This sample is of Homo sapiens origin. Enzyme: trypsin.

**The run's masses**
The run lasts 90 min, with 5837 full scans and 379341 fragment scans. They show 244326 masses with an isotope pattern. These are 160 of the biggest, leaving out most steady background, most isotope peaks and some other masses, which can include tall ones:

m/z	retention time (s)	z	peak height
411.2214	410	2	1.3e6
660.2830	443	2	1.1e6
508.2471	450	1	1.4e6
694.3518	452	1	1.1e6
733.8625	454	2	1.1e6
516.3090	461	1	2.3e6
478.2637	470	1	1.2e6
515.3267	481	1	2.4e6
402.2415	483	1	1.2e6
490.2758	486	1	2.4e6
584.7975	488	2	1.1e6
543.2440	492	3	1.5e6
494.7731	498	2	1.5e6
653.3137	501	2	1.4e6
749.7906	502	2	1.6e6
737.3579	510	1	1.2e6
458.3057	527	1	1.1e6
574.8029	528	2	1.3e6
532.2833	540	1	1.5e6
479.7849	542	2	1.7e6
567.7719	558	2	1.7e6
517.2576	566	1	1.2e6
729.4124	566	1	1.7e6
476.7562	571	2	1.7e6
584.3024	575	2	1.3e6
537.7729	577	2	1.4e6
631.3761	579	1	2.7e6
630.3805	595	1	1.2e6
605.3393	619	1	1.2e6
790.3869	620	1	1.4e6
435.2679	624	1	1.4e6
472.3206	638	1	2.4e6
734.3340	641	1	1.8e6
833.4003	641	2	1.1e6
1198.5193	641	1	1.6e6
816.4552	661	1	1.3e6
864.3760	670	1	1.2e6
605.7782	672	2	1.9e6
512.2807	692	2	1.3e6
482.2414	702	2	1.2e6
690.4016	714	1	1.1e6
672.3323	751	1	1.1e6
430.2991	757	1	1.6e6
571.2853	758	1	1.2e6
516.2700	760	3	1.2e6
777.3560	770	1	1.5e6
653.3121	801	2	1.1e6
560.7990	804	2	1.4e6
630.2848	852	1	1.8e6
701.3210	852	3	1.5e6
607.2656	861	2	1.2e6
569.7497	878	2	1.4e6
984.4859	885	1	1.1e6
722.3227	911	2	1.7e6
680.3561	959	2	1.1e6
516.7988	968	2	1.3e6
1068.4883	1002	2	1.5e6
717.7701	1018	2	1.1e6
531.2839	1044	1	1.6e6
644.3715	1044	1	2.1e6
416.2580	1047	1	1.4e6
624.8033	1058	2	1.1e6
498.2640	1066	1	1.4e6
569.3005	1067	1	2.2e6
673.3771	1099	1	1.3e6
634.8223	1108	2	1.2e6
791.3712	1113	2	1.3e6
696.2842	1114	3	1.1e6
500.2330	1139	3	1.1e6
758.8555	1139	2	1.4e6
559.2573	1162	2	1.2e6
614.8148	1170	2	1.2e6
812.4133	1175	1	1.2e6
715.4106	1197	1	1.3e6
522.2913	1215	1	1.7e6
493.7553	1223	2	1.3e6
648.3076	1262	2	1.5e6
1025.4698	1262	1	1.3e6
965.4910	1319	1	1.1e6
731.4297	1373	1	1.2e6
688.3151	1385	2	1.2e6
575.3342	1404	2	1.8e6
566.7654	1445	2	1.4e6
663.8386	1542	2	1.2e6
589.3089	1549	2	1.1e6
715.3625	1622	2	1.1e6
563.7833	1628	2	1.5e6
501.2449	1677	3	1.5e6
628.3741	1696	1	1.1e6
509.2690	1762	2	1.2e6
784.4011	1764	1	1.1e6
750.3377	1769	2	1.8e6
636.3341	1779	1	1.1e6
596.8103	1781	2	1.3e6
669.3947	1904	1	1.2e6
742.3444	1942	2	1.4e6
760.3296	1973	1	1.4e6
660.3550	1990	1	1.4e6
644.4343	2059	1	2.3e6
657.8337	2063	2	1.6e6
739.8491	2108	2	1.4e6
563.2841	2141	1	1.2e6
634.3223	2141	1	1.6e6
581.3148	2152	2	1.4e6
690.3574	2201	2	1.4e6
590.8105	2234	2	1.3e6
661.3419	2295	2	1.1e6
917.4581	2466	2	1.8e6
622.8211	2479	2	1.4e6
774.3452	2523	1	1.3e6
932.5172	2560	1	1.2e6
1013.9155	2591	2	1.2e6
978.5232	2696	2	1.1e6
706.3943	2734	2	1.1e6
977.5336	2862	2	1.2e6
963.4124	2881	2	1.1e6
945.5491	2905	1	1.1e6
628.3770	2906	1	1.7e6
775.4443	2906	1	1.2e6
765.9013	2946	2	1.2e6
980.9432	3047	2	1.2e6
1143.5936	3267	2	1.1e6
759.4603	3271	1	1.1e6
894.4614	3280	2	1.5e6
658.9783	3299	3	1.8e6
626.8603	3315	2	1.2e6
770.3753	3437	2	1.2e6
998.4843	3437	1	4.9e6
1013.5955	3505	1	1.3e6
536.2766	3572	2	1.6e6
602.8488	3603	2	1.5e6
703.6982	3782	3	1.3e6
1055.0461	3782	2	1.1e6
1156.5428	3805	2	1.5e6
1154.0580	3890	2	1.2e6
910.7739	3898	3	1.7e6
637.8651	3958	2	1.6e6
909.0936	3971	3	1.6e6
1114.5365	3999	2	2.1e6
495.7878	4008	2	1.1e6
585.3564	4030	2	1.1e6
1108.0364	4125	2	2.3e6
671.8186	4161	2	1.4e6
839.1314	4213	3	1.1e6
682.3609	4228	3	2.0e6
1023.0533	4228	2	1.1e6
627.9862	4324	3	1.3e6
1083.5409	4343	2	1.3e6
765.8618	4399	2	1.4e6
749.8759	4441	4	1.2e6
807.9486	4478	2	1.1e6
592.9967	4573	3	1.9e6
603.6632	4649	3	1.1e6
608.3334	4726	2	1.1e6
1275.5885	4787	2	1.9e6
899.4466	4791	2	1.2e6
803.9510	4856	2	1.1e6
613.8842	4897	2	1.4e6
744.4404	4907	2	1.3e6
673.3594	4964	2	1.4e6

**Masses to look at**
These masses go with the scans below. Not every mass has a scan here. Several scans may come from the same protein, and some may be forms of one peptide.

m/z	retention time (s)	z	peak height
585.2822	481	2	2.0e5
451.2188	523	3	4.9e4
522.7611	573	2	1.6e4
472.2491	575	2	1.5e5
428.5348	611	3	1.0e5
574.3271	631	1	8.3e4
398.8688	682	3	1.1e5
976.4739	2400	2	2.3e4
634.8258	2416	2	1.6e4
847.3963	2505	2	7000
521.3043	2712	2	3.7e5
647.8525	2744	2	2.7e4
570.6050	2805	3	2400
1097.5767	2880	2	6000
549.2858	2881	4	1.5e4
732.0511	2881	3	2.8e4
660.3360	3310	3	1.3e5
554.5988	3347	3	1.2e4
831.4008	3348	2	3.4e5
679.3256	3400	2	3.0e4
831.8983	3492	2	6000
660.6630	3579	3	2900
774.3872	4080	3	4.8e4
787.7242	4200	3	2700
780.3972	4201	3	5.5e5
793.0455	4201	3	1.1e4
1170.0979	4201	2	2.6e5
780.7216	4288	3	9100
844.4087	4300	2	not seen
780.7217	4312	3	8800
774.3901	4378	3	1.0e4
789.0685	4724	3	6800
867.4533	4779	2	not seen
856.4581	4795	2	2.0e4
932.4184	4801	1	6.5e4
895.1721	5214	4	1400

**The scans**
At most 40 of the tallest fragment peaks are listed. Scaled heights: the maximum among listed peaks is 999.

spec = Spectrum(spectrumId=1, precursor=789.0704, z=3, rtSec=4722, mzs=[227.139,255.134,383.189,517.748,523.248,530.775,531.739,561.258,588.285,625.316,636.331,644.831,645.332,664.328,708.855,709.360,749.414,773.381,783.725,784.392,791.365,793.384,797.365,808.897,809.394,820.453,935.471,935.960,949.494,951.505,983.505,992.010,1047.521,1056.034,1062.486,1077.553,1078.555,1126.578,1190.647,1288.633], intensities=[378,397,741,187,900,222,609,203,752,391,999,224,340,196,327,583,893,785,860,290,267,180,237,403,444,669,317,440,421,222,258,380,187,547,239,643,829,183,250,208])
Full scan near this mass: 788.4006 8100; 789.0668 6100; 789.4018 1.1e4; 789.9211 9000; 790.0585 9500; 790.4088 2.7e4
Plausible peptides:
1. [Delta:H(2)C(2)]-IDQLEGDHQLIQEALIFDNK (0.50)
From: Alpha-actinin-1 (ACTN1, P12814), if the peptide is right
Interpreted peaks: [(523.25, "y4"), (636.33, "y5"), (749.41, "y6"), (820.45, "y7"), (949.49, "y8"), (1077.55, "y9"), (1190.65, "y10"), (935.47, "y16++"), (992.01, "y17++"), (1056.03, "y18++"), (255.13, "b2"), (383.19, "b3"), (625.32, "b5"), (797.37, "b7"), (1062.49, "b9"), (531.74, "b9++"), (588.29, "b10++"), (1288.63, "b11"), (644.83, "b11++"), (708.86, "b12++"), (773.38, "b13++"), (808.90, "b14++"), (530.78, "y9-NH3++"), (983.51, "y17-NH3++"), (1047.52, "y18-NH3++"), (664.33, "b6-H2O"), (227.14, "a2"), (645.33, "b11++ M+1"), (809.39, "b14++ M+1"), (1078.56, "y9 M+1")]

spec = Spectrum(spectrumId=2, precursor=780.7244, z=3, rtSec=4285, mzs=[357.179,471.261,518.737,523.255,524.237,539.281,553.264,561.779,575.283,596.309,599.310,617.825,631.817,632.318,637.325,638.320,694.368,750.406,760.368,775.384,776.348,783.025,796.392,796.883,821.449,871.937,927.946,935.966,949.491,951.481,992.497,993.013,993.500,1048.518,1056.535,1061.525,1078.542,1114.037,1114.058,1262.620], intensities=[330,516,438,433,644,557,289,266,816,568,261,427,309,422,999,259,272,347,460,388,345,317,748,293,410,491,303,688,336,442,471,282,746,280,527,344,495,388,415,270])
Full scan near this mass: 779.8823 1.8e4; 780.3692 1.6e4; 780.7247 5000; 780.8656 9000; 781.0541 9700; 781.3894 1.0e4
Plausible peptides:
1. IDQLEGDHQLIQEALIFDN[Deamidated]K (0.95)
From: Alpha-actinin-1 (ACTN1, P12814)
Interpreted peaks: [(524.24, "y4"), (637.33, "y5"), (750.41, "y6"), (821.45, "y7"), (1078.54, "y9"), (596.31, "y10++"), (935.97, "y16++"), (992.50, "y17++"), (1056.54, "y18++"), (1114.06, "y19++"), (357.18, "b3"), (599.31, "b5"), (518.74, "b9++"), (575.28, "b10++"), (1262.62, "b11"), (631.82, "b11++"), (760.37, "b13++"), (1061.53, "y9-NH3"), (638.32, "b6-H2O"), (632.32, "b11++ M+1")]

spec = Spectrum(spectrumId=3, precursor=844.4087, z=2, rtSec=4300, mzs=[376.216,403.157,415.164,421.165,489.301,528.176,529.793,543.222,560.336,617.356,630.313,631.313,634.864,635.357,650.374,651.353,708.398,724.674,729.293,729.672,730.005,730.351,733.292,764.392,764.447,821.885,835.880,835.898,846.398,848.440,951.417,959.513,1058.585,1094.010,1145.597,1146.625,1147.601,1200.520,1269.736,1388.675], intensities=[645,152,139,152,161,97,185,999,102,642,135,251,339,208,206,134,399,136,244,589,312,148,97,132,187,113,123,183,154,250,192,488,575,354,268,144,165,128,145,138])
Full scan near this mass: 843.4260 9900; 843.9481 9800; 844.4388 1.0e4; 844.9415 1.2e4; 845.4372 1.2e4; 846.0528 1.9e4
Plausible peptides:
1. [Delta:H(2)C(2)]-IC[Carbamidomethyl]DQWDNLGALTQK (0.90)
From: Alpha-actinin-1 (ACTN1, P12814)
Interpreted peaks: [(376.22, "y3"), (489.30, "y4"), (560.34, "y5"), (617.36, "y6"), (959.51, "y9"), (1145.60, "y10"), (1388.68, "y12"), (415.16, "b3"), (543.22, "b4"), (729.29, "b5"), (835.90, "parent-NH3++")]

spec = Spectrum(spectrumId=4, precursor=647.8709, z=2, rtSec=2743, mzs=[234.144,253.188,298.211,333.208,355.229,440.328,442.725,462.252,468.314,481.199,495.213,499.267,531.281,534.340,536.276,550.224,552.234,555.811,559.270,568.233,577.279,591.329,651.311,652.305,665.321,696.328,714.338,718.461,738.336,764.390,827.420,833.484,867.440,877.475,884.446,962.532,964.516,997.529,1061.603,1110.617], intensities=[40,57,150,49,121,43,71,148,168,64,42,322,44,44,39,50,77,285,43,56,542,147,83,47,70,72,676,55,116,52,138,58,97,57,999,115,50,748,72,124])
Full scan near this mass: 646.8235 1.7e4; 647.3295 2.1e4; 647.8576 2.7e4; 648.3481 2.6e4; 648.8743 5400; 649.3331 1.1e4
Plausible peptides:
1. LAILGIHN[Deamidated]EVSK (0.99)
From: Alpha-actinin-1 (ACTN1, P12814)
Interpreted peaks: [(234.14, "y2"), (333.21, "y3"), (462.25, "y4"), (577.28, "y5"), (714.34, "y6"), (827.42, "y7"), (884.45, "y8"), (442.73, "y8++"), (997.53, "y9"), (499.27, "y9++"), (1110.62, "y10"), (555.81, "y10++"), (591.33, "y11++"), (298.21, "b3"), (468.31, "b5"), (718.46, "b7"), (833.48, "b8"), (962.53, "b9"), (1061.60, "b10"), (559.27, "y5-H2O"), (696.33, "y6-H2O"), (481.20, "internal-HN[Deamidated]EV")]

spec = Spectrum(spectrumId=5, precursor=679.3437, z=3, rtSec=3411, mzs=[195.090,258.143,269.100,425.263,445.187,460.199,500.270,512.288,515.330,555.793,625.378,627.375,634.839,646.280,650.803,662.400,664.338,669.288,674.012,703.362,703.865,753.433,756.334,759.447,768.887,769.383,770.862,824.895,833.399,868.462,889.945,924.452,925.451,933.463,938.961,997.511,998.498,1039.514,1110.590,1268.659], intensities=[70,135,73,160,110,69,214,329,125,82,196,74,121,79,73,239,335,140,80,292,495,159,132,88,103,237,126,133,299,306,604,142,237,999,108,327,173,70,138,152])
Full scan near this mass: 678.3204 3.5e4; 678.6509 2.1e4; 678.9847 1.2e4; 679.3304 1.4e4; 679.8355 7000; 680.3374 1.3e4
Plausible peptides:
1. [Carbamidomethyl]-ISIEMHGTLEDQLSHLR (0.85)
From: Alpha-actinin-1 (ACTN1, P12814)
Interpreted peaks: [(425.26, "y3"), (512.29, "y4"), (625.38, "y5"), (753.43, "y6"), (868.46, "y7"), (997.51, "y8"), (1110.59, "y9"), (555.79, "y9++"), (1268.66, "y11"), (634.84, "y11++"), (703.36, "y12++"), (768.89, "y13++"), (833.40, "y14++"), (889.95, "y15++"), (933.46, "y16++"), (258.14, "b2"), (500.27, "b4"), (1039.51, "b9"), (824.90, "y14-NH3++"), (924.45, "y16-H2O++"), (703.87, "y12++ M+1")]

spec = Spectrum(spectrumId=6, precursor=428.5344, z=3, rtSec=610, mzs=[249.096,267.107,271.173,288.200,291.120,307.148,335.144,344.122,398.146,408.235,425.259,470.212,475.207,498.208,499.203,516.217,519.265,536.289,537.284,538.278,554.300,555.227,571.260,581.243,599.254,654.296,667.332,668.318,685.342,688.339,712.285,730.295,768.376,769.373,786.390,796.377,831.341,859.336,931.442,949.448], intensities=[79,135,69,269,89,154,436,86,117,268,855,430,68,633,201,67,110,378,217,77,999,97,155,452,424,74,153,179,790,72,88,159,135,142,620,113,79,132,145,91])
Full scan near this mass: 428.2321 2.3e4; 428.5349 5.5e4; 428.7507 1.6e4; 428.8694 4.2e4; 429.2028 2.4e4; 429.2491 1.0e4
Plausible peptides:
1. HT[Dehydrated]NYTMEHIR (0.60)
2. HTNYT[Dehydrated]MEHIR (0.25)
From: Alpha-actinin-1 (ACTN1, P12814) (or a close relative)
Interpreted peaks under the best match: [(288.20, "y2"), (425.26, "y3"), (554.30, "y4"), (685.34, "y5"), (786.39, "y6"), (949.45, "y7"), (335.14, "b3"), (498.21, "b4"), (599.25, "b5"), (730.30, "b6"), (859.34, "b7"), (271.17, "y2-NH3"), (408.24, "y3-NH3"), (536.29, "y4-H2O"), (667.33, "y5-H2O"), (668.32, "y5-NH3"), (768.38, "y6-H2O"), (931.44, "y7-H2O"), (581.24, "b5-H2O"), (712.29, "b6-H2O"), (307.15, "a3"), (470.21, "a4"), (571.26, "a5"), (831.34, "a7"), (249.10, "internal-EH-H2O"), (267.11, "internal-EH"), (398.15, "internal-MEH")]

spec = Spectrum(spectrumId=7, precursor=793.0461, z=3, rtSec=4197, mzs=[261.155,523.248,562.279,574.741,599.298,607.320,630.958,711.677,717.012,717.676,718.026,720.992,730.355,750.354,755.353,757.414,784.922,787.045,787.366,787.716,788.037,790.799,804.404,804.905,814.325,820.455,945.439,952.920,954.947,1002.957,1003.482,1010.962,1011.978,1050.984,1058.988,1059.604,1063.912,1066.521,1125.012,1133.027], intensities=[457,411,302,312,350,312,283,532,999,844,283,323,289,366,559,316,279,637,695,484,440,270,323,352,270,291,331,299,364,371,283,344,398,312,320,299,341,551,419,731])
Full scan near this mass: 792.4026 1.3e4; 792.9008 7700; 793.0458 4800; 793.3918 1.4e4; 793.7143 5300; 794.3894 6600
Plausible peptides: none found

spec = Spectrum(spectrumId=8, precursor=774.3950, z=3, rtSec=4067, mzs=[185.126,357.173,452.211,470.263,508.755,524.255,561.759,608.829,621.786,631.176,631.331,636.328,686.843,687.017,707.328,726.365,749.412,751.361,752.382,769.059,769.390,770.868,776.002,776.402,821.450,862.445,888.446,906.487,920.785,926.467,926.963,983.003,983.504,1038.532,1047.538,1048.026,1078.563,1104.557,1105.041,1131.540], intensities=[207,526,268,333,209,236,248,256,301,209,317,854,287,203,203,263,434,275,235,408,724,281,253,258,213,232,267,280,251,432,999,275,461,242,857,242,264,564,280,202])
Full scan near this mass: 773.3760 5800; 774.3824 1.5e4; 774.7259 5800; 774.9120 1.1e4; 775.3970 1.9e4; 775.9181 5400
Plausible peptides:
1. IDQLEGD[Dehydrated]HQLIQEALIFDNK (0.25)
2. IDQLE[Dehydrated]GDHQLIQEALIFDNK (0.15)
From: Alpha-actinin-1 (ACTN1, P12814), if the peptide is right
Interpreted peaks under the best match: [(636.33, "y5"), (749.41, "y6"), (926.47, "y16++"), (983.00, "y17++"), (1104.56, "y19++"), (357.17, "b3"), (470.26, "b4"), (1131.54, "b10"), (686.84, "b12++"), (751.36, "b13++"), (776.40, "y13-NH3++"), (1038.53, "y18-NH3++"), (983.50, "y17++ M+1")]

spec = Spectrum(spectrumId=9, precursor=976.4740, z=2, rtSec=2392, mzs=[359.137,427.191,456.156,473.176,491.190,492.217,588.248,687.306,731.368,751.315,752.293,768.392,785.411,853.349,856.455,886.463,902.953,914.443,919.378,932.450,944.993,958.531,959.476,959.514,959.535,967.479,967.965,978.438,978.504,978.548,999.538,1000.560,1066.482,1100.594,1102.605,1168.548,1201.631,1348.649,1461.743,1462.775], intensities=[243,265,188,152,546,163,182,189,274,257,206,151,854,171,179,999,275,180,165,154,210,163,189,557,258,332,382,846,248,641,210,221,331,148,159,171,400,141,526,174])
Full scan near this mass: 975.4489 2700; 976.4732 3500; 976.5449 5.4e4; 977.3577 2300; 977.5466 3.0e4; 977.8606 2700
Plausible peptides:
1. M[Oxidation]AGTNPYTTITPQEINGK (0.90)
From: Alpha-actinin-1 (ACTN1, P12814)
Interpreted peaks: [(785.41, "y7"), (886.46, "y8"), (999.54, "y9"), (1100.59, "y10"), (1201.63, "y11"), (1461.74, "y13"), (902.95, "y17++"), (491.19, "b5"), (588.25, "b6"), (751.32, "b7"), (1066.48, "b10"), (768.39, "y7-NH3"), (359.14, "b4-H2O"), (427.19, "b5-CH4SO"), (473.18, "b5-H2O"), (687.31, "b7-CH4SO"), (967.48, "parent-H2O++"), (967.97, "parent-NH3++")]

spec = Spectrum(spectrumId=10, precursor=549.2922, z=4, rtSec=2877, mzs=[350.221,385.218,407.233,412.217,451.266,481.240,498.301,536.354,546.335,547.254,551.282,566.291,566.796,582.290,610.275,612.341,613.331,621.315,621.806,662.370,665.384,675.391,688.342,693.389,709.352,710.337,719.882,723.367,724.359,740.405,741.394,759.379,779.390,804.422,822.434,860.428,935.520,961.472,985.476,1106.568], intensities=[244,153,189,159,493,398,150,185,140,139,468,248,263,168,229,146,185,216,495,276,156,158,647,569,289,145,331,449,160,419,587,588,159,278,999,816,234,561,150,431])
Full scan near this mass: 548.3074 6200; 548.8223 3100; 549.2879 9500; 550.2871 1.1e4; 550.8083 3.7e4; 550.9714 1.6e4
Plausible peptides:
1. IVHTIEEIQGLTTAHEQFK (0.99)
From: Alpha-actinin-1 (ACTN1, P12814)
Interpreted peaks: [(551.28, "y4"), (688.34, "y5"), (759.38, "y6"), (860.43, "y7"), (961.47, "y8"), (481.24, "y8++"), (566.29, "y10++"), (350.22, "b3"), (451.27, "b4"), (693.39, "b6"), (822.43, "b7"), (935.52, "b8"), (621.32, "y11-H2O++"), (621.81, "y11-NH3++"), (546.34, "b5-H2O"), (675.39, "b6-H2O"), (804.42, "b7-H2O"), (566.80, "y10++ M+1")]

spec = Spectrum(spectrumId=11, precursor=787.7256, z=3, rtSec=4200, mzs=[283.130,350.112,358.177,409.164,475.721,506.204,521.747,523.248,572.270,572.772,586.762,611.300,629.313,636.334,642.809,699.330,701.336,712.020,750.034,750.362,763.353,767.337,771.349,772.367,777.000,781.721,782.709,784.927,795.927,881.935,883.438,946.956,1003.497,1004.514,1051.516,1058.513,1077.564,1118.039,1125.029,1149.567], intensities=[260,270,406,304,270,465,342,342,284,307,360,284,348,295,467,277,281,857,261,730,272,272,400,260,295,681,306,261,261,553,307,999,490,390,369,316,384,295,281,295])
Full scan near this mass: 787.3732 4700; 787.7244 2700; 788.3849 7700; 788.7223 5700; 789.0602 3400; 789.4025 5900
Plausible peptides:
1. IDQLEGDHQLIQEALIFDNK, carrying a sodium ion in place of a proton (+21.982 Da) at an undetermined site (0.40)
From: Alpha-actinin-1 (ACTN1, P12814), if the peptide is right
Interpreted peaks: [(523.25, "y4"), (636.33, "y5"), (1077.56, "y9"), (784.93, "y13++"), (881.94, "y15++"), (750.03, "y19+++"), (642.81, "b11++"), (771.35, "b13++"), (358.18, "y3-H2O"), (1058.51, "y18-NH3++"), (781.72, "parent-H2O+++")]

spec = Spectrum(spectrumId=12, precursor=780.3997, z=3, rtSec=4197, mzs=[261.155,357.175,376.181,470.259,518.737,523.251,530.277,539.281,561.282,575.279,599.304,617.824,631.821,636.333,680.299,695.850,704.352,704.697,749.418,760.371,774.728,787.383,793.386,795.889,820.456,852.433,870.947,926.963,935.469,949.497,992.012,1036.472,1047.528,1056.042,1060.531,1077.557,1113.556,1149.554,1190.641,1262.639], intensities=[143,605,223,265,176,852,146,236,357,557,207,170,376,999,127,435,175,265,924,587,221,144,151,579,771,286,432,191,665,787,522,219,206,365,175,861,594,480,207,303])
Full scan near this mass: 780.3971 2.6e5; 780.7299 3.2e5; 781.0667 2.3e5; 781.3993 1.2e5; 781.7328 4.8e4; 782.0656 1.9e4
Compared with scan 2, this peptide measures about 0.97 Da lighter. Recurring here: that scan's b3, b5, b9++, b10++, b11, b11++ and b13++. Moved by the same mass, divided by the ion's charge: that scan's y4 to 523.25, y6 to 749.42, y7 to 820.46, y9 to 1077.56, y16++ to 935.47.
Plausible peptides:
1. IDQLEGDHQLIQEALIFDNK (0.99)
From: Alpha-actinin-1 (ACTN1, P12814)
Interpreted peaks: [(261.16, "y2"), (376.18, "y3"), (523.25, "y4"), (636.33, "y5"), (749.42, "y6"), (820.46, "y7"), (949.50, "y8"), (1077.56, "y9"), (539.28, "y9++"), (1190.64, "y10"), (870.95, "y15++"), (935.47, "y16++"), (992.01, "y17++"), (1056.04, "y18++"), (1113.56, "y19++"), (357.18, "b3"), (470.26, "b4"), (599.30, "b5"), (1036.47, "b9"), (518.74, "b9++"), (1149.55, "b10"), (575.28, "b10++"), (1262.64, "b11"), (631.82, "b11++"), (695.85, "b12++"), (760.37, "b13++"), (795.89, "b14++"), (852.43, "b15++"), (1060.53, "y9-NH3"), (530.28, "y9-H2O++"), (926.96, "y16-NH3++"), (1047.53, "y18-NH3++"), (787.38, "b14-NH3++"), (774.73, "parent-NH3+++")]

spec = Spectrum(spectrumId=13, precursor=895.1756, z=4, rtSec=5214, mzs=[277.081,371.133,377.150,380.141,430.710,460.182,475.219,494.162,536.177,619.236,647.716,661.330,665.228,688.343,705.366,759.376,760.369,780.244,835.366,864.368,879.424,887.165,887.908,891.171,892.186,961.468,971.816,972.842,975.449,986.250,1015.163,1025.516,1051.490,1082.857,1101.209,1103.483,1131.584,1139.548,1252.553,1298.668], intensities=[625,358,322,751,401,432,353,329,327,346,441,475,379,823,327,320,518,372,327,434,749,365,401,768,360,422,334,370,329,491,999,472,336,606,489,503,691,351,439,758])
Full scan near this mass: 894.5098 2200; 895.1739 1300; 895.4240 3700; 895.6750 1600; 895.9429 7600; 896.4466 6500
Against scan 10, the neutral mass is about 1383.53 Da heavier. The peaks in common include scan 10's y5, y6 and y8.
Plausible peptides:
1. M[Oxidation]EGAMEDLQDTFIVHTIEEIQGLTTAHEQFK (0.70)
2. MEGAM[Oxidation]EDLQDTFIVHTIEEIQGLTTAHEQFK (0.20)
From: Alpha-actinin-1 (ACTN1, P12814)
Interpreted peaks under the best match: [(688.34, "y5"), (759.38, "y6"), (430.71, "y7++"), (961.47, "y8"), (1131.58, "y10"), (661.33, "y17+++"), (971.82, "y25+++"), (1101.21, "y29+++"), (277.08, "b2"), (536.18, "b5"), (665.23, "b6"), (780.24, "b7"), (1103.48, "b19++"), (1252.55, "b22++")]

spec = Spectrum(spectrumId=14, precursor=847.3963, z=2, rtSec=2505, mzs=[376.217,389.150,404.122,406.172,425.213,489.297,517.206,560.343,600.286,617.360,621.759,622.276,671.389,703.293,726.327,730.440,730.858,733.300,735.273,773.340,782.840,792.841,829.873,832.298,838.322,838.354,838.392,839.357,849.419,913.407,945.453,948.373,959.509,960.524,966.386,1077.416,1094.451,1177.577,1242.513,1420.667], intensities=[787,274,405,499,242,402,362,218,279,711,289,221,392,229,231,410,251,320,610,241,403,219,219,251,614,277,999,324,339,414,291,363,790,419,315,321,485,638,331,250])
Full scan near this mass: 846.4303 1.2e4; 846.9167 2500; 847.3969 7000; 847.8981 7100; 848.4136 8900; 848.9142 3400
Against scan 3, this peptide measures about 5.98 Da heavier. Recurring here: scan 3's y3, y4, y5, y6 and y9. Moved by the same mass: that scan's b5 to 735.27.
Plausible peptides:
1. IC[Carbamidomethyl]DQW[Dioxidation]DNLGALTQK (0.90)
From: Alpha-actinin-1 (ACTN1, P12814)
Interpreted peaks: [(376.22, "y3"), (489.30, "y4"), (560.34, "y5"), (617.36, "y6"), (730.44, "y7"), (959.51, "y9"), (1177.58, "y10"), (1420.67, "y12"), (389.15, "b3"), (517.21, "b4"), (735.27, "b5"), (1077.42, "b8"), (832.30, "b6-H2O"), (838.39, "parent-H2O++"), (404.12, "internal-C[Carbamidomethyl]DQ")]

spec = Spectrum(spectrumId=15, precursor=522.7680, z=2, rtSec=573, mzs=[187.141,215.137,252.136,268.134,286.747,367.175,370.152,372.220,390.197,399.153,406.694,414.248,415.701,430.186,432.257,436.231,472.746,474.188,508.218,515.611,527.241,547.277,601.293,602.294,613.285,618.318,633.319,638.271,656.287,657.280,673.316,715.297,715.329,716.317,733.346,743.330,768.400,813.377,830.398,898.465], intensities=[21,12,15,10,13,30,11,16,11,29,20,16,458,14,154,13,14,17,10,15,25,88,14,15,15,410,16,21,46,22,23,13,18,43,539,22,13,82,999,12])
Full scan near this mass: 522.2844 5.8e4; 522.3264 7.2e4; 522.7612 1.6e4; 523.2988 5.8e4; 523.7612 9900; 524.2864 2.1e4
Plausible peptides:
1. TLPDADKER (0.99)
From: Alpha-actinin-1 (ACTN1, P12814)
Interpreted peaks: [(432.26, "y3"), (547.28, "y4"), (618.32, "y5"), (733.35, "y6"), (367.18, "y6++"), (830.40, "y7"), (415.70, "y7++"), (215.14, "b2"), (613.29, "b6"), (414.25, "y3-H2O"), (601.29, "y5-NH3"), (715.33, "y6-H2O"), (716.32, "y6-NH3"), (813.38, "y7-NH3"), (406.69, "y7-H2O++"), (187.14, "a2"), (527.24, "internal-PDADK"), (656.29, "internal-PDADKE")]

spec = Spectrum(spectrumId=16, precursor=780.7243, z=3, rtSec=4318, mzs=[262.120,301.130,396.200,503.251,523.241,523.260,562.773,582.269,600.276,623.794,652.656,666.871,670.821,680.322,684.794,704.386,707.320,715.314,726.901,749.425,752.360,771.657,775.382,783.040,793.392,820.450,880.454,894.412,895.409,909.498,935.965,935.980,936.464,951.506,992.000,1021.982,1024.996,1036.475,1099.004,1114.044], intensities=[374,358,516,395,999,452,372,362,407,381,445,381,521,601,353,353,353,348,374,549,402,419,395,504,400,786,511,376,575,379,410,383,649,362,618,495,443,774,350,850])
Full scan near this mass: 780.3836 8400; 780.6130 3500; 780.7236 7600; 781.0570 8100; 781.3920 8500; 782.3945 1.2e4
Compared with scan 12, the neutral mass is about 0.97 Da heavier. The peaks in common include that scan's b9, y4, y6 and y7. Moved by the same mass, divided by the ion's charge: that scan's y16++ to 935.97, y19++ to 1114.04.
Plausible peptides:
1. IDQLEGDHQLIQ[Deamidated]EALIFDNK (0.60)
From: Alpha-actinin-1 (ACTN1, P12814), if the peptide is right
Interpreted peaks: [(523.26, "y4"), (749.43, "y6"), (820.45, "y7"), (935.97, "y16++"), (1114.04, "y19++"), (1036.48, "b9"), (582.27, "b5-NH3"), (752.36, "b13-NH3++"), (936.46, "y16++ M+1")]

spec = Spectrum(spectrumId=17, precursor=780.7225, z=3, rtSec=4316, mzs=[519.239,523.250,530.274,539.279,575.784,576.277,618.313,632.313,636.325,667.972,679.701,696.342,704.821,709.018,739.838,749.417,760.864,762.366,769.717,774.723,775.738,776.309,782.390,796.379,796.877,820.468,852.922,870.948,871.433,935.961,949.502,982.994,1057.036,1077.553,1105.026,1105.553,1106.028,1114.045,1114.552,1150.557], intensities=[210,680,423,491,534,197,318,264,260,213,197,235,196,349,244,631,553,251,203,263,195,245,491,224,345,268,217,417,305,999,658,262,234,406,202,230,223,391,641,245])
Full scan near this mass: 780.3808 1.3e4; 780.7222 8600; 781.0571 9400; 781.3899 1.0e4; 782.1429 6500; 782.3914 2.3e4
Relative to scan 12, the neutral mass is about 0.97 Da heavier. The peaks in common include scan 12's y4, y5, y6, y8, y9 and y9++. Shifted by that mass, divided by the ion's charge: scan 12's b11++ to 632.31, b12++ to 696.34, b13++ to 760.86, b14++ to 796.38, b15++ to 852.92.
Plausible peptides:
1. IDQLEGDHQ[Deamidated]LIQEALIFDNK (0.65)
2. IDQ[Deamidated]LEGDHQLIQEALIFDNK (0.20)
From: Alpha-actinin-1 (ACTN1, P12814)
Interpreted peaks under the best match: [(523.25, "y4"), (636.33, "y5"), (749.42, "y6"), (949.50, "y8"), (1077.55, "y9"), (539.28, "y9++"), (871.43, "y15++"), (935.96, "y16++"), (1114.05, "y19++"), (632.31, "b11++"), (696.34, "b12++"), (760.86, "b13++"), (796.38, "b14++"), (852.92, "b15++"), (982.99, "b17++"), (618.31, "y5-H2O"), (530.27, "y9-H2O++"), (1105.03, "y19-H2O++"), (774.72, "parent-H2O+++"), (796.88, "b14++ M+1"), (1114.55, "y19++ M+1")]

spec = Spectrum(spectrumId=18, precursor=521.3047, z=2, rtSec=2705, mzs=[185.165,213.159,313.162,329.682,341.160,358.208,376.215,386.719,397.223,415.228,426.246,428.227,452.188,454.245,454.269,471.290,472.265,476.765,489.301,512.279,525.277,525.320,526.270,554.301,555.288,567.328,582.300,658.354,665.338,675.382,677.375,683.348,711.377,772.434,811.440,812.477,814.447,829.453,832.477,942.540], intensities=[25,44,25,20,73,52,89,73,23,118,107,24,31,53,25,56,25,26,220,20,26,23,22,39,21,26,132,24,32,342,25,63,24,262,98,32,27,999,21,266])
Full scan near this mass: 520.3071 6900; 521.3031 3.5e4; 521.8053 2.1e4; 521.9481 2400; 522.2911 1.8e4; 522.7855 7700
Plausible peptides:
1. VIGPWIQTK (0.99)
From: Alpha-actinin-1 (ACTN1, P12814)
Interpreted peaks: [(376.22, "y3"), (489.30, "y4"), (675.38, "y5"), (772.43, "y6"), (386.72, "y6++"), (829.45, "y7"), (415.23, "y7++"), (942.54, "y8"), (213.16, "b2"), (358.21, "y3-H2O"), (471.29, "y4-H2O"), (658.35, "y5-NH3"), (329.68, "y5-NH3++"), (811.44, "y7-H2O"), (185.17, "a2"), (341.16, "internal-GPW"), (397.22, "internal-PWI"), (428.23, "internal-WIQ"), (454.25, "internal-IGPW"), (525.28, "internal-PWIQ")]

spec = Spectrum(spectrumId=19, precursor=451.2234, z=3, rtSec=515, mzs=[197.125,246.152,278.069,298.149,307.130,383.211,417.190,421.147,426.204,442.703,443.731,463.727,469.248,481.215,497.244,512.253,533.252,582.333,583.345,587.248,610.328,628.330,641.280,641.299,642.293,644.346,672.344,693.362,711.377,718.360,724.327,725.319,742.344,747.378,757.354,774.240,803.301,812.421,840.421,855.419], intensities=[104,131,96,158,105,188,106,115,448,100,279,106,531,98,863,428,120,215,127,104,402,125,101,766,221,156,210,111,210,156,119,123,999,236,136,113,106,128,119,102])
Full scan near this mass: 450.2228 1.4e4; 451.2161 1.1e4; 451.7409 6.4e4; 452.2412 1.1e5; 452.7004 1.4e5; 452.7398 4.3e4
Plausible peptides:
1. [Delta:H(2)C(2)]-RDQALTEEHAR (0.80)
From: Alpha-actinin-1 (ACTN1, P12814), if the peptide is right
Interpreted peaks: [(246.15, "y2"), (383.21, "y3"), (512.25, "y4"), (641.30, "y5"), (742.34, "y6"), (855.42, "y7"), (463.73, "y8++"), (298.15, "b2"), (426.20, "b3"), (497.24, "b4"), (610.33, "b5"), (711.38, "b6"), (840.42, "b7"), (724.33, "y6-H2O"), (725.32, "y6-NH3"), (693.36, "b6-H2O"), (469.25, "a4"), (582.33, "a5"), (812.42, "a7")]

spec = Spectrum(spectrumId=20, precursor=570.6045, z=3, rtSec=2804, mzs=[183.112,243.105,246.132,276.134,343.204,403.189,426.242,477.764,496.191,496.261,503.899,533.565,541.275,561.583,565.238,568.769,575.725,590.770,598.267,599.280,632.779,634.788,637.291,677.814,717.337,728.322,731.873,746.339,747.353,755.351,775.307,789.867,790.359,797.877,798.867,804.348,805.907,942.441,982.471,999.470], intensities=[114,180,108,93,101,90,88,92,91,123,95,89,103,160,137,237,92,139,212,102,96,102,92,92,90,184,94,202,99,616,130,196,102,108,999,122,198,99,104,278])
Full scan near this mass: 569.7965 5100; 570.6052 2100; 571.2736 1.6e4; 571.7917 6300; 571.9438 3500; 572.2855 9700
Plausible peptides:
1. ISIEMHGTLEDQLSH (0.99)
From: Alpha-actinin-1 (ACTN1, P12814)
Interpreted peaks: [(243.11, "y2"), (599.28, "y5"), (728.32, "y6"), (942.44, "y8"), (999.47, "y9"), (568.77, "y10++"), (755.35, "y13++"), (503.90, "y13+++"), (798.87, "y14++"), (677.81, "b12++"), (746.34, "y13-H2O++"), (789.87, "y14-H2O++"), (790.36, "y14-NH3++"), (183.11, "b2-H2O")]

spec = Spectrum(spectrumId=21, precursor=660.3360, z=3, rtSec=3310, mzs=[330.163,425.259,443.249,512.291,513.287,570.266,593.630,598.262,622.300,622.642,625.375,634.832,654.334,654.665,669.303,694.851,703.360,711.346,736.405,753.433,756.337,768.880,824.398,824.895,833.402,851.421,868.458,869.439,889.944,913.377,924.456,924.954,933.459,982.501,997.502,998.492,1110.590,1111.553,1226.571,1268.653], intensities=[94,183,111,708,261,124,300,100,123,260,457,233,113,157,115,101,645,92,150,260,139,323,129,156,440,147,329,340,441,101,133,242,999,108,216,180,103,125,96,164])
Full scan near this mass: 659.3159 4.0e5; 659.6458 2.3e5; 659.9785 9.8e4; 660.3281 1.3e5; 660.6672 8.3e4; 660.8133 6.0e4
Relative to scan 5, this peptide measures about 57.02 Da lighter. The peaks in common include scan 5's y9, y11, y11++, y12++, y13++, y14++, y15++ and y16++. Shifted by that mass: scan 5's b4 to 443.25, b9 to 982.50.
Plausible peptides:
1. ISIEMHGTLEDQLSHLR (0.99)
From: Alpha-actinin-1 (ACTN1, P12814)
Interpreted peaks: [(425.26, "y3"), (512.29, "y4"), (625.38, "y5"), (753.43, "y6"), (868.46, "y7"), (997.50, "y8"), (1110.59, "y9"), (1268.65, "y11"), (634.83, "y11++"), (703.36, "y12++"), (768.88, "y13++"), (833.40, "y14++"), (889.94, "y15++"), (593.63, "y15+++"), (933.46, "y16++"), (622.64, "y16+++"), (443.25, "b4"), (711.35, "b6"), (982.50, "b9"), (1226.57, "b11"), (736.41, "y6-NH3"), (694.85, "y12-NH3++"), (824.40, "y14-H2O++"), (824.90, "y14-NH3++"), (924.46, "y16-H2O++"), (924.95, "y16-NH3++"), (669.30, "b12-NH3++"), (654.33, "parent-H2O+++"), (654.67, "parent-NH3+++"), (330.16, "internal-SIE")]

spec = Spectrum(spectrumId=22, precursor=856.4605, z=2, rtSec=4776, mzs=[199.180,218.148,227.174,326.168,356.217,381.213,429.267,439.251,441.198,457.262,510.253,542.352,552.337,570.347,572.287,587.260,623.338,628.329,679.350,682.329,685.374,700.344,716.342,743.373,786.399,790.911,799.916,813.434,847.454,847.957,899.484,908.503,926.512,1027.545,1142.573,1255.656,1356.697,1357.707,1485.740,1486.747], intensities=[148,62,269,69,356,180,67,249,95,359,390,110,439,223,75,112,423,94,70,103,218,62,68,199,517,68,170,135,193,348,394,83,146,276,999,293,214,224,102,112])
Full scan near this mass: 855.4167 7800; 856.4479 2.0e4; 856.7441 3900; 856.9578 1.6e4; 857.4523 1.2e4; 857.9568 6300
Plausible peptides:
1. LLETIDQLYLEYAK (0.99)
From: Alpha-actinin-1 (ACTN1, P12814)
Interpreted peaks: [(218.15, "y2"), (381.21, "y3"), (510.25, "y4"), (623.34, "y5"), (786.40, "y6"), (899.48, "y7"), (1027.55, "y8"), (1142.57, "y9"), (1255.66, "y10"), (628.33, "y10++"), (1356.70, "y11"), (1485.74, "y12"), (743.37, "y12++"), (799.92, "y13++"), (227.17, "b2"), (356.22, "b3"), (457.26, "b4"), (570.35, "b5"), (685.37, "b6"), (813.43, "b7"), (926.51, "b8"), (790.91, "y13-H2O++"), (439.25, "b4-H2O"), (552.34, "b5-H2O"), (908.50, "b8-H2O"), (199.18, "a2"), (429.27, "a4"), (542.35, "a5"), (847.45, "parent-H2O++"), (847.96, "parent-H2O++ M+1"), (1357.71, "y11 M+1"), (1486.75, "y12 M+1")]

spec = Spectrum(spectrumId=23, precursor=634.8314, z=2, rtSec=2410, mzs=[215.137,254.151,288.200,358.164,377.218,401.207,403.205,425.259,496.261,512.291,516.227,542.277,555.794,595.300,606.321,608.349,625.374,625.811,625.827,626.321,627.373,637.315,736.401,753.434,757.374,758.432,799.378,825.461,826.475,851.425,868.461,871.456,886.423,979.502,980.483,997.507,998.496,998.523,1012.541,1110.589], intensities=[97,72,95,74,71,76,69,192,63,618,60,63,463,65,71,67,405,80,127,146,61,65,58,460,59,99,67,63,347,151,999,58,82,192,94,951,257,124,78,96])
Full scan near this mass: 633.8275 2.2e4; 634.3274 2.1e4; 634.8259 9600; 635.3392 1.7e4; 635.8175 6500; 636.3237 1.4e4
Compared with scan 21, the neutral mass is about 710.34 Da lighter. The peaks in common include that scan's y3, y4, y5, y6, y7, y8 and y9. Moved by the same mass: scan 21's b11 to 516.23 (b5 here).
Plausible peptides:
1. GTLEDQLSHLR (0.99)
From: Alpha-actinin-1 (ACTN1, P12814)
Interpreted peaks: [(288.20, "y2"), (425.26, "y3"), (512.29, "y4"), (625.37, "y5"), (753.43, "y6"), (377.22, "y6++"), (868.46, "y7"), (997.51, "y8"), (1110.59, "y9"), (555.79, "y9++"), (606.32, "y10++"), (401.21, "b4"), (516.23, "b5"), (757.37, "b7"), (608.35, "y5-NH3"), (736.40, "y6-NH3"), (851.43, "y7-NH3"), (979.50, "y8-H2O"), (980.48, "y8-NH3"), (254.15, "b3-H2O"), (625.83, "parent-H2O++"), (626.32, "parent-NH3++"), (215.14, "internal-TL")]

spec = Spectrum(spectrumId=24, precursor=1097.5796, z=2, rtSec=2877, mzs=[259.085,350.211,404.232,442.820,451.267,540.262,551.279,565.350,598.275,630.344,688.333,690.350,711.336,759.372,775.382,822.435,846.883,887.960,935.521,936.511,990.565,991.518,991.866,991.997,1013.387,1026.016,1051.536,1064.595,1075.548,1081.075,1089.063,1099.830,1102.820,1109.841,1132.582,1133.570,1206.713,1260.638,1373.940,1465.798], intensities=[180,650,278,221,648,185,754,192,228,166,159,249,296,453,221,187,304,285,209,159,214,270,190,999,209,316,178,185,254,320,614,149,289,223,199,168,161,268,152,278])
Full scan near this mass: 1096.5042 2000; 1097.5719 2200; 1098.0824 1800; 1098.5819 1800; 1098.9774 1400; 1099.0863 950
The same neutral mass as scan 10, in a different charge state and at about the same time. Recurring here: that scan's b4, b7, b8, y4, y5 and y6.
Plausible peptides:
1. IVHTIEEIQGLTTAHEQFK (0.85)
From: Alpha-actinin-1 (ACTN1, P12814)
Interpreted peaks: [(551.28, "y4"), (688.33, "y5"), (759.37, "y6"), (991.52, "y17++"), (451.27, "b4"), (822.44, "b7"), (935.52, "b8"), (404.23, "y3-H2O"), (1089.06, "parent-NH3++")]

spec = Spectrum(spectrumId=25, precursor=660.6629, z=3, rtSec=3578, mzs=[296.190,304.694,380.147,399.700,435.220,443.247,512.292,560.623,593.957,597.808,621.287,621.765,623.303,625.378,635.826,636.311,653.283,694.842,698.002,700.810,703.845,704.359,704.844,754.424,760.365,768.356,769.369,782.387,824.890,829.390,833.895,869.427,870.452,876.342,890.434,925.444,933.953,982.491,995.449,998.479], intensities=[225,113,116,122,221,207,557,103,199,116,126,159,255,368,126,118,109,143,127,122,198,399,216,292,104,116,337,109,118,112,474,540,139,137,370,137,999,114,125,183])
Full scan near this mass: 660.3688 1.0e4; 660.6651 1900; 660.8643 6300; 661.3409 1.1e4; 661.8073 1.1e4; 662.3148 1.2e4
Compared with scan 21, this peptide measures about 0.98 Da heavier. Shared peaks include scan 21's b4, b9, y4 and y5. Shifted by that mass, divided by the ion's charge: scan 21's y6 to 754.42, y8 to 998.48, y12++ to 703.85, y13++ to 769.37, y14++ to 833.90.
Plausible peptides:
1. ISIEMHGTLEDQ[Deamidated]LSHLR (0.99)
From: Alpha-actinin-1 (ACTN1, P12814)
Interpreted peaks: [(512.29, "y4"), (625.38, "y5"), (754.42, "y6"), (998.48, "y8"), (703.85, "y12++"), (769.37, "y13++"), (833.90, "y14++"), (890.43, "y15++"), (593.96, "y15+++"), (933.95, "y16++"), (443.25, "b4"), (768.36, "b7"), (869.43, "b8"), (435.22, "b8++"), (982.49, "b9"), (597.81, "y10-H2O++"), (694.84, "y12-H2O++"), (760.37, "y13-H2O++"), (824.89, "y14-H2O++"), (925.44, "y16-NH3++")]

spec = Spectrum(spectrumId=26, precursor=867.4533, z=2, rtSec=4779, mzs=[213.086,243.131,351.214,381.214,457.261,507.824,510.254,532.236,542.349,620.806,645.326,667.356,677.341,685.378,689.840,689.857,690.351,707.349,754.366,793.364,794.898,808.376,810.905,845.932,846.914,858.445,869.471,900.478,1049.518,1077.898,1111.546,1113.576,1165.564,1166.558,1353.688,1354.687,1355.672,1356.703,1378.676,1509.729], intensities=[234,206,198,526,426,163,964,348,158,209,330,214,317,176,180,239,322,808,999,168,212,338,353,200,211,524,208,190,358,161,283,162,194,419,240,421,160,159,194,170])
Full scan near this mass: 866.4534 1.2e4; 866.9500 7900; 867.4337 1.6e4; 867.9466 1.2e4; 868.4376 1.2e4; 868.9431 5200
Compared with scan 22, this peptide measures about 21.99 Da heavier. Shared peaks include scan 22's b4, b6 and y3. Moved by the same mass: scan 22's y4 to 532.24, y5 to 645.33, y6 to 808.38, y8 to 1049.52, y11 to 1378.68.
Plausible peptides:
1. LLETIDQLYLEYAK plus a sodium ion in place of a proton (+21.982 Da), site not determined (0.90)
From: Alpha-actinin-1 (ACTN1, P12814)
Interpreted peaks: [(381.21, "y3"), (532.24, "y4"), (645.33, "y5"), (808.38, "y6"), (1049.52, "y8"), (1378.68, "y11"), (689.84, "y11++"), (754.37, "y12++"), (810.91, "y13++"), (457.26, "b4"), (685.38, "b6"), (1353.69, "b11"), (667.36, "b6-H2O"), (858.45, "parent-H2O++"), (243.13, "internal-LE")]

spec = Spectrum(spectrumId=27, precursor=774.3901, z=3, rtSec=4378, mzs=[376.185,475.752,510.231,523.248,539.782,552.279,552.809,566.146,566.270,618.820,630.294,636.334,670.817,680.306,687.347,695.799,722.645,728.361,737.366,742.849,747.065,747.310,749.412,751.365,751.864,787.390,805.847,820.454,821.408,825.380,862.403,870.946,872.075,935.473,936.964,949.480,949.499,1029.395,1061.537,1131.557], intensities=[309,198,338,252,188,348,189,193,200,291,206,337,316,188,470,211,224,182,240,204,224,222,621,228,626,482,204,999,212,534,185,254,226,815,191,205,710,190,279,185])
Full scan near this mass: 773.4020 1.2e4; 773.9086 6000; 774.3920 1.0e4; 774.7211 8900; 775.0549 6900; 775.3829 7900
Plausible peptides:
1. ID[Dehydrated]QLEGDHQLIQEALIFDNK (0.35)
From: Alpha-actinin-1 (ACTN1, P12814), if the peptide is right
Interpreted peaks: [(376.19, "y3"), (523.25, "y4"), (636.33, "y5"), (749.41, "y6"), (820.45, "y7"), (949.50, "y8"), (870.95, "y15++"), (935.47, "y16++"), (1131.56, "b10"), (566.27, "b10++"), (751.37, "b13++"), (742.85, "b13-NH3++")]

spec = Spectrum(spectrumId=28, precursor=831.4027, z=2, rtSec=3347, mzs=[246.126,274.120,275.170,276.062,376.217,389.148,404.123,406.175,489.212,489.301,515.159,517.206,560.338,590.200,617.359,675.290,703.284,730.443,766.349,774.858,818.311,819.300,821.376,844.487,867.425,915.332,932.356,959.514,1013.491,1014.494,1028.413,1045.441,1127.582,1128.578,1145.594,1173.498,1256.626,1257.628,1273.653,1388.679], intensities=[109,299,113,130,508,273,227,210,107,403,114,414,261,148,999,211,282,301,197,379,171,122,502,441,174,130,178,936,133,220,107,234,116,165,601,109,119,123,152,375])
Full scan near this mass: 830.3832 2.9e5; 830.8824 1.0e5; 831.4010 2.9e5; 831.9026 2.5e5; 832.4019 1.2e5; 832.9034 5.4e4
Relative to scan 3, this peptide measures about 26.01 Da lighter. The peaks in common include that scan's y3, y4, y5, y6, y9, y10 and y12. Moved by the same mass: scan 3's b3 to 389.15, b4 to 517.21, b5 to 703.28.
Plausible peptides:
1. IC[Carbamidomethyl]DQWDNLGALTQK (0.99)
From: Alpha-actinin-1 (ACTN1, P12814)
Interpreted peaks: [(275.17, "y2"), (376.22, "y3"), (489.30, "y4"), (560.34, "y5"), (617.36, "y6"), (730.44, "y7"), (844.49, "y8"), (959.51, "y9"), (1145.59, "y10"), (1273.65, "y11"), (1388.68, "y12"), (774.86, "y13++"), (274.12, "b2"), (389.15, "b3"), (517.21, "b4"), (703.28, "b5"), (818.31, "b6"), (932.36, "b7"), (1045.44, "b8"), (1173.50, "b10"), (1127.58, "y10-H2O"), (1256.63, "y11-NH3"), (766.35, "y13-NH3++"), (915.33, "b7-NH3"), (1028.41, "b8-NH3"), (246.13, "a2"), (489.21, "a4"), (675.29, "a5"), (276.06, "internal-C[Carbamidomethyl]D"), (404.12, "internal-C[Carbamidomethyl]DQ"), (590.20, "internal-C[Carbamidomethyl]DQW"), (1257.63, "y11-NH3 M+1")]

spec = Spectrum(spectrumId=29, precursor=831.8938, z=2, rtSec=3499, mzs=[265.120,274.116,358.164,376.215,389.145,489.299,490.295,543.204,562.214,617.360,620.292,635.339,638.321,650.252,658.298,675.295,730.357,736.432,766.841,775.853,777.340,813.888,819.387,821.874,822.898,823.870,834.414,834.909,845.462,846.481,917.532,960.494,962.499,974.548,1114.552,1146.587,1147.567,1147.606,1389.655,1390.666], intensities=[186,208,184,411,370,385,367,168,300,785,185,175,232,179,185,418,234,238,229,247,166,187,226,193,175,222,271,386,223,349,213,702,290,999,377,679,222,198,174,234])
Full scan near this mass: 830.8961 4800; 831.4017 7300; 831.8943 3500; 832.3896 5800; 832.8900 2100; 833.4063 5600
Relative to scan 28, this peptide measures about 0.98 Da heavier. Shared peaks include that scan's b2, b3, y3, y4 and y6. Shifted by that mass: scan 28's y8 to 845.46, y9 to 960.49, y10 to 1146.59, y12 to 1389.66.
Plausible peptides:
1. IC[Carbamidomethyl]DQWDN[Deamidated]LGALTQK (0.95)
From: Alpha-actinin-1 (ACTN1, P12814)
Interpreted peaks: [(376.22, "y3"), (489.30, "y4"), (617.36, "y6"), (845.46, "y8"), (960.49, "y9"), (1146.59, "y10"), (1389.66, "y12"), (274.12, "b2"), (389.15, "b3"), (766.84, "y13-NH3++"), (822.90, "parent-H2O++"), (1390.67, "y12 M+1")]

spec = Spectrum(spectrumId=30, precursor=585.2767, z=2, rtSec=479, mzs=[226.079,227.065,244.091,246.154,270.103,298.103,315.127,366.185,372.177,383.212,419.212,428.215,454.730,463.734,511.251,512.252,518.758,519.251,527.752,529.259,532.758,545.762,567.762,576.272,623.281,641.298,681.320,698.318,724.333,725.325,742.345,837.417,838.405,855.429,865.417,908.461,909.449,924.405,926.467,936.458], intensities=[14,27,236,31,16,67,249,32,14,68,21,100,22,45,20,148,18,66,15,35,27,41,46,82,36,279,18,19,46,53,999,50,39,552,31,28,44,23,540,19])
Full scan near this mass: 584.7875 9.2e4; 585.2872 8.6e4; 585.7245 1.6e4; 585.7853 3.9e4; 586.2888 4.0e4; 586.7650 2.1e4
Plausible peptides:
1. DQALTEEHAR (0.99)
From: Alpha-actinin-1 (ACTN1, P12814)
Interpreted peaks: [(246.15, "y2"), (383.21, "y3"), (512.25, "y4"), (641.30, "y5"), (742.35, "y6"), (855.43, "y7"), (926.47, "y8"), (463.73, "y8++"), (244.09, "b2"), (315.13, "b3"), (428.22, "b4"), (529.26, "b5"), (924.41, "b8"), (366.19, "y3-NH3"), (623.28, "y5-H2O"), (724.33, "y6-H2O"), (725.33, "y6-NH3"), (837.42, "y7-H2O"), (838.41, "y7-NH3"), (419.21, "y7-H2O++"), (908.46, "y8-H2O"), (909.45, "y8-NH3"), (454.73, "y8-H2O++"), (518.76, "y9-H2O++"), (519.25, "y9-NH3++"), (226.08, "b2-H2O"), (227.07, "b2-NH3"), (298.10, "b3-NH3"), (511.25, "b5-H2O"), (576.27, "parent-H2O++")]

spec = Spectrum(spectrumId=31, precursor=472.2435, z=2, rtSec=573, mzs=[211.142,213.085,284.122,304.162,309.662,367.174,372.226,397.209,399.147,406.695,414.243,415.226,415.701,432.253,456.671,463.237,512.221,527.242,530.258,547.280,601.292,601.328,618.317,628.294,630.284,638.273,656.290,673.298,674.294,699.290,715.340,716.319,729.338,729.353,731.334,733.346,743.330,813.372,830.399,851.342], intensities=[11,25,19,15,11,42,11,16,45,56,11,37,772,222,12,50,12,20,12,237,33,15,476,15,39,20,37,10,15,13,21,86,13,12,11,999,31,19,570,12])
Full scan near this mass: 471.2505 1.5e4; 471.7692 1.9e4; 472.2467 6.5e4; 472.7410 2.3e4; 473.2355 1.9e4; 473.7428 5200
Compared with scan 15, this peptide measures about 101.05 Da lighter. Recurring here: that scan's y3, y4, y5, y6, y6++, y7 and y7++.
Plausible peptides:
1. LPDADKER (0.99)
From: Alpha-actinin-1 (ACTN1, P12814)
Interpreted peaks: [(304.16, "y2"), (432.25, "y3"), (547.28, "y4"), (618.32, "y5"), (309.66, "y5++"), (733.35, "y6"), (367.17, "y6++"), (830.40, "y7"), (415.70, "y7++"), (211.14, "b2"), (397.21, "b4"), (414.24, "y3-H2O"), (415.23, "y3-NH3"), (530.26, "y4-NH3"), (601.29, "y5-NH3"), (715.34, "y6-H2O"), (716.32, "y6-NH3"), (813.37, "y7-NH3"), (406.70, "y7-H2O++"), (463.24, "parent-H2O++"), (213.09, "internal-PD"), (284.12, "internal-PDA"), (399.15, "internal-PDAD"), (527.24, "internal-PDADK")]

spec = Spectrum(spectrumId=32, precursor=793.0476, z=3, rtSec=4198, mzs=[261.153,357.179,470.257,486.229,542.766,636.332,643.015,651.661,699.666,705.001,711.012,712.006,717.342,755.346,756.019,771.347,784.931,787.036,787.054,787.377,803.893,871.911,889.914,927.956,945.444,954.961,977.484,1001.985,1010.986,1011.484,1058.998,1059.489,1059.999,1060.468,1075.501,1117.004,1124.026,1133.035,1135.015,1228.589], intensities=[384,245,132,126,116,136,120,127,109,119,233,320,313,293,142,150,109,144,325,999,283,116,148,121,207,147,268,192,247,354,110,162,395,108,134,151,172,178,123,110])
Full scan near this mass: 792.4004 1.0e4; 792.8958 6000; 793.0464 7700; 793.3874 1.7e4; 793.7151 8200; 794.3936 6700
Plausible peptides:
1. IDQLEGDHQLIQEALIFDNK and a potassium ion in place of a proton (+37.956 Da), position not fixed by the fragments (0.40)
From: Alpha-actinin-1 (ACTN1, P12814), if the peptide is right
Interpreted peaks: [(261.15, "y2"), (636.33, "y5"), (1228.59, "y10"), (803.89, "y13++"), (889.91, "y15++"), (1010.99, "y17++"), (357.18, "b3"), (470.26, "b4"), (771.35, "b7"), (927.96, "b16++"), (1059.00, "b18++"), (945.44, "y16-H2O++"), (1001.99, "y17-H2O++"), (1124.03, "y19-NH3++"), (787.05, "parent-H2O+++"), (787.38, "parent-NH3+++"), (1011.48, "y17++ M+1")]

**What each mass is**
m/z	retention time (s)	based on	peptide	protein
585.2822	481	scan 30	DQALTEEHAR	ACTN1
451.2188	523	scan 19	[Delta:H(2)C(2)]-RDQALTEEHAR (uncertain)	ACTN1, if the peptide is right
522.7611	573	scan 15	TLPDADKER	ACTN1
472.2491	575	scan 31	LPDADKER	ACTN1
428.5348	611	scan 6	HT[Dehydrated]NYTMEHIR (site uncertain)	ACTN1 (or a close relative)
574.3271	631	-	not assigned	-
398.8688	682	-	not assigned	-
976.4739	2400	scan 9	M[Oxidation]AGTNPYTTITPQEINGK	ACTN1
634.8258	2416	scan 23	GTLEDQLSHLR	ACTN1
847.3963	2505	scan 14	IC[Carbamidomethyl]DQW[Dioxidation]DNLGALTQK	ACTN1
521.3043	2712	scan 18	VIGPWIQTK	ACTN1
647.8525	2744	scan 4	LAILGIHN[Deamidated]EVSK	ACTN1
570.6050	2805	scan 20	ISIEMHGTLEDQLSH	ACTN1
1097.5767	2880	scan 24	IVHTIEEIQGLTTAHEQFK	ACTN1
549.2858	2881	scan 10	IVHTIEEIQGLTTAHEQFK	ACTN1
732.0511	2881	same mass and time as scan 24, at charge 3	IVHTIEEIQGLTTAHEQFK	ACTN1
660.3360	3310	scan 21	ISIEMHGTLEDQLSHLR	ACTN1
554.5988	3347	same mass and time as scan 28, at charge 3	IC[Carbamidomethyl]DQWDNLGALTQK	ACTN1
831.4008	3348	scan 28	IC[Carbamidomethyl]DQWDNLGALTQK	ACTN1
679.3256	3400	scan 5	[Carbamidomethyl]-ISIEMHGTLEDQLSHLR	ACTN1
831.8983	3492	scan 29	IC[Carbamidomethyl]DQWDN[Deamidated]LGALTQK	ACTN1
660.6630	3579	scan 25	ISIEMHGTLEDQ[Deamidated]LSHLR	ACTN1
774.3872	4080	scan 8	IDQLEGD[Dehydrated]HQLIQEALIFDNK (only a guess)	ACTN1, if the peptide is right
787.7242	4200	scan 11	IDQLEGDHQLIQEALIFDNK with a sodium ion in place of a proton (+21.982 Da) (unlocalised) (only a guess)	ACTN1, if the peptide is right
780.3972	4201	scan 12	IDQLEGDHQLIQEALIFDNK	ACTN1
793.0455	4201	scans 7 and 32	IDQLEGDHQLIQEALIFDNK with a potassium ion in place of a proton (+37.956 Da) (unlocalised) (only a guess)	ACTN1, if the peptide is right
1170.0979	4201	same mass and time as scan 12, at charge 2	IDQLEGDHQLIQEALIFDNK	ACTN1
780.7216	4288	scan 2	IDQLEGDHQLIQEALIFDN[Deamidated]K	ACTN1
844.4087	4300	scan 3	[Delta:H(2)C(2)]-IC[Carbamidomethyl]DQWDNLGALTQK	ACTN1
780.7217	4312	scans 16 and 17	IDQLEGDHQ[Deamidated]LIQEALIFDNK (site uncertain)	ACTN1
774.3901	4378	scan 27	ID[Dehydrated]QLEGDHQLIQEALIFDNK (only a guess)	ACTN1, if the peptide is right
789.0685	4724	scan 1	[Delta:H(2)C(2)]-IDQLEGDHQLIQEALIFDNK (uncertain)	ACTN1, if the peptide is right
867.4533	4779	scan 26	LLETIDQLYLEYAK and a sodium ion in place of a proton (+21.982 Da), position not fixed by the fragments	ACTN1
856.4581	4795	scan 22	LLETIDQLYLEYAK	ACTN1
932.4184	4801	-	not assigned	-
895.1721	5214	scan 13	M[Oxidation]EGAMEDLQDTFIVHTIEEIQGLTTAHEQFK (site uncertain)	ACTN1

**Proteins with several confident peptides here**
- Scans 2, 3, 4, 5, 6, 9, 10, 12, 13, 14, 15, 17, 18, 20, 21, 22, 23, 24, 25, 26, 28, 29, 30 and 31: 15 peptides of Alpha-actinin-1 (ACTN1, P12814). These scans cover residues 479-492, 503-516, 525-555, 557-577, 586-603, 615-624, 641-649, 656-672 and 685-714 of its 892 residues. 1 of the peptides could also come from a close relative. Scans 1, 8, 11, 16, 19, 27 and 32 may belong here too.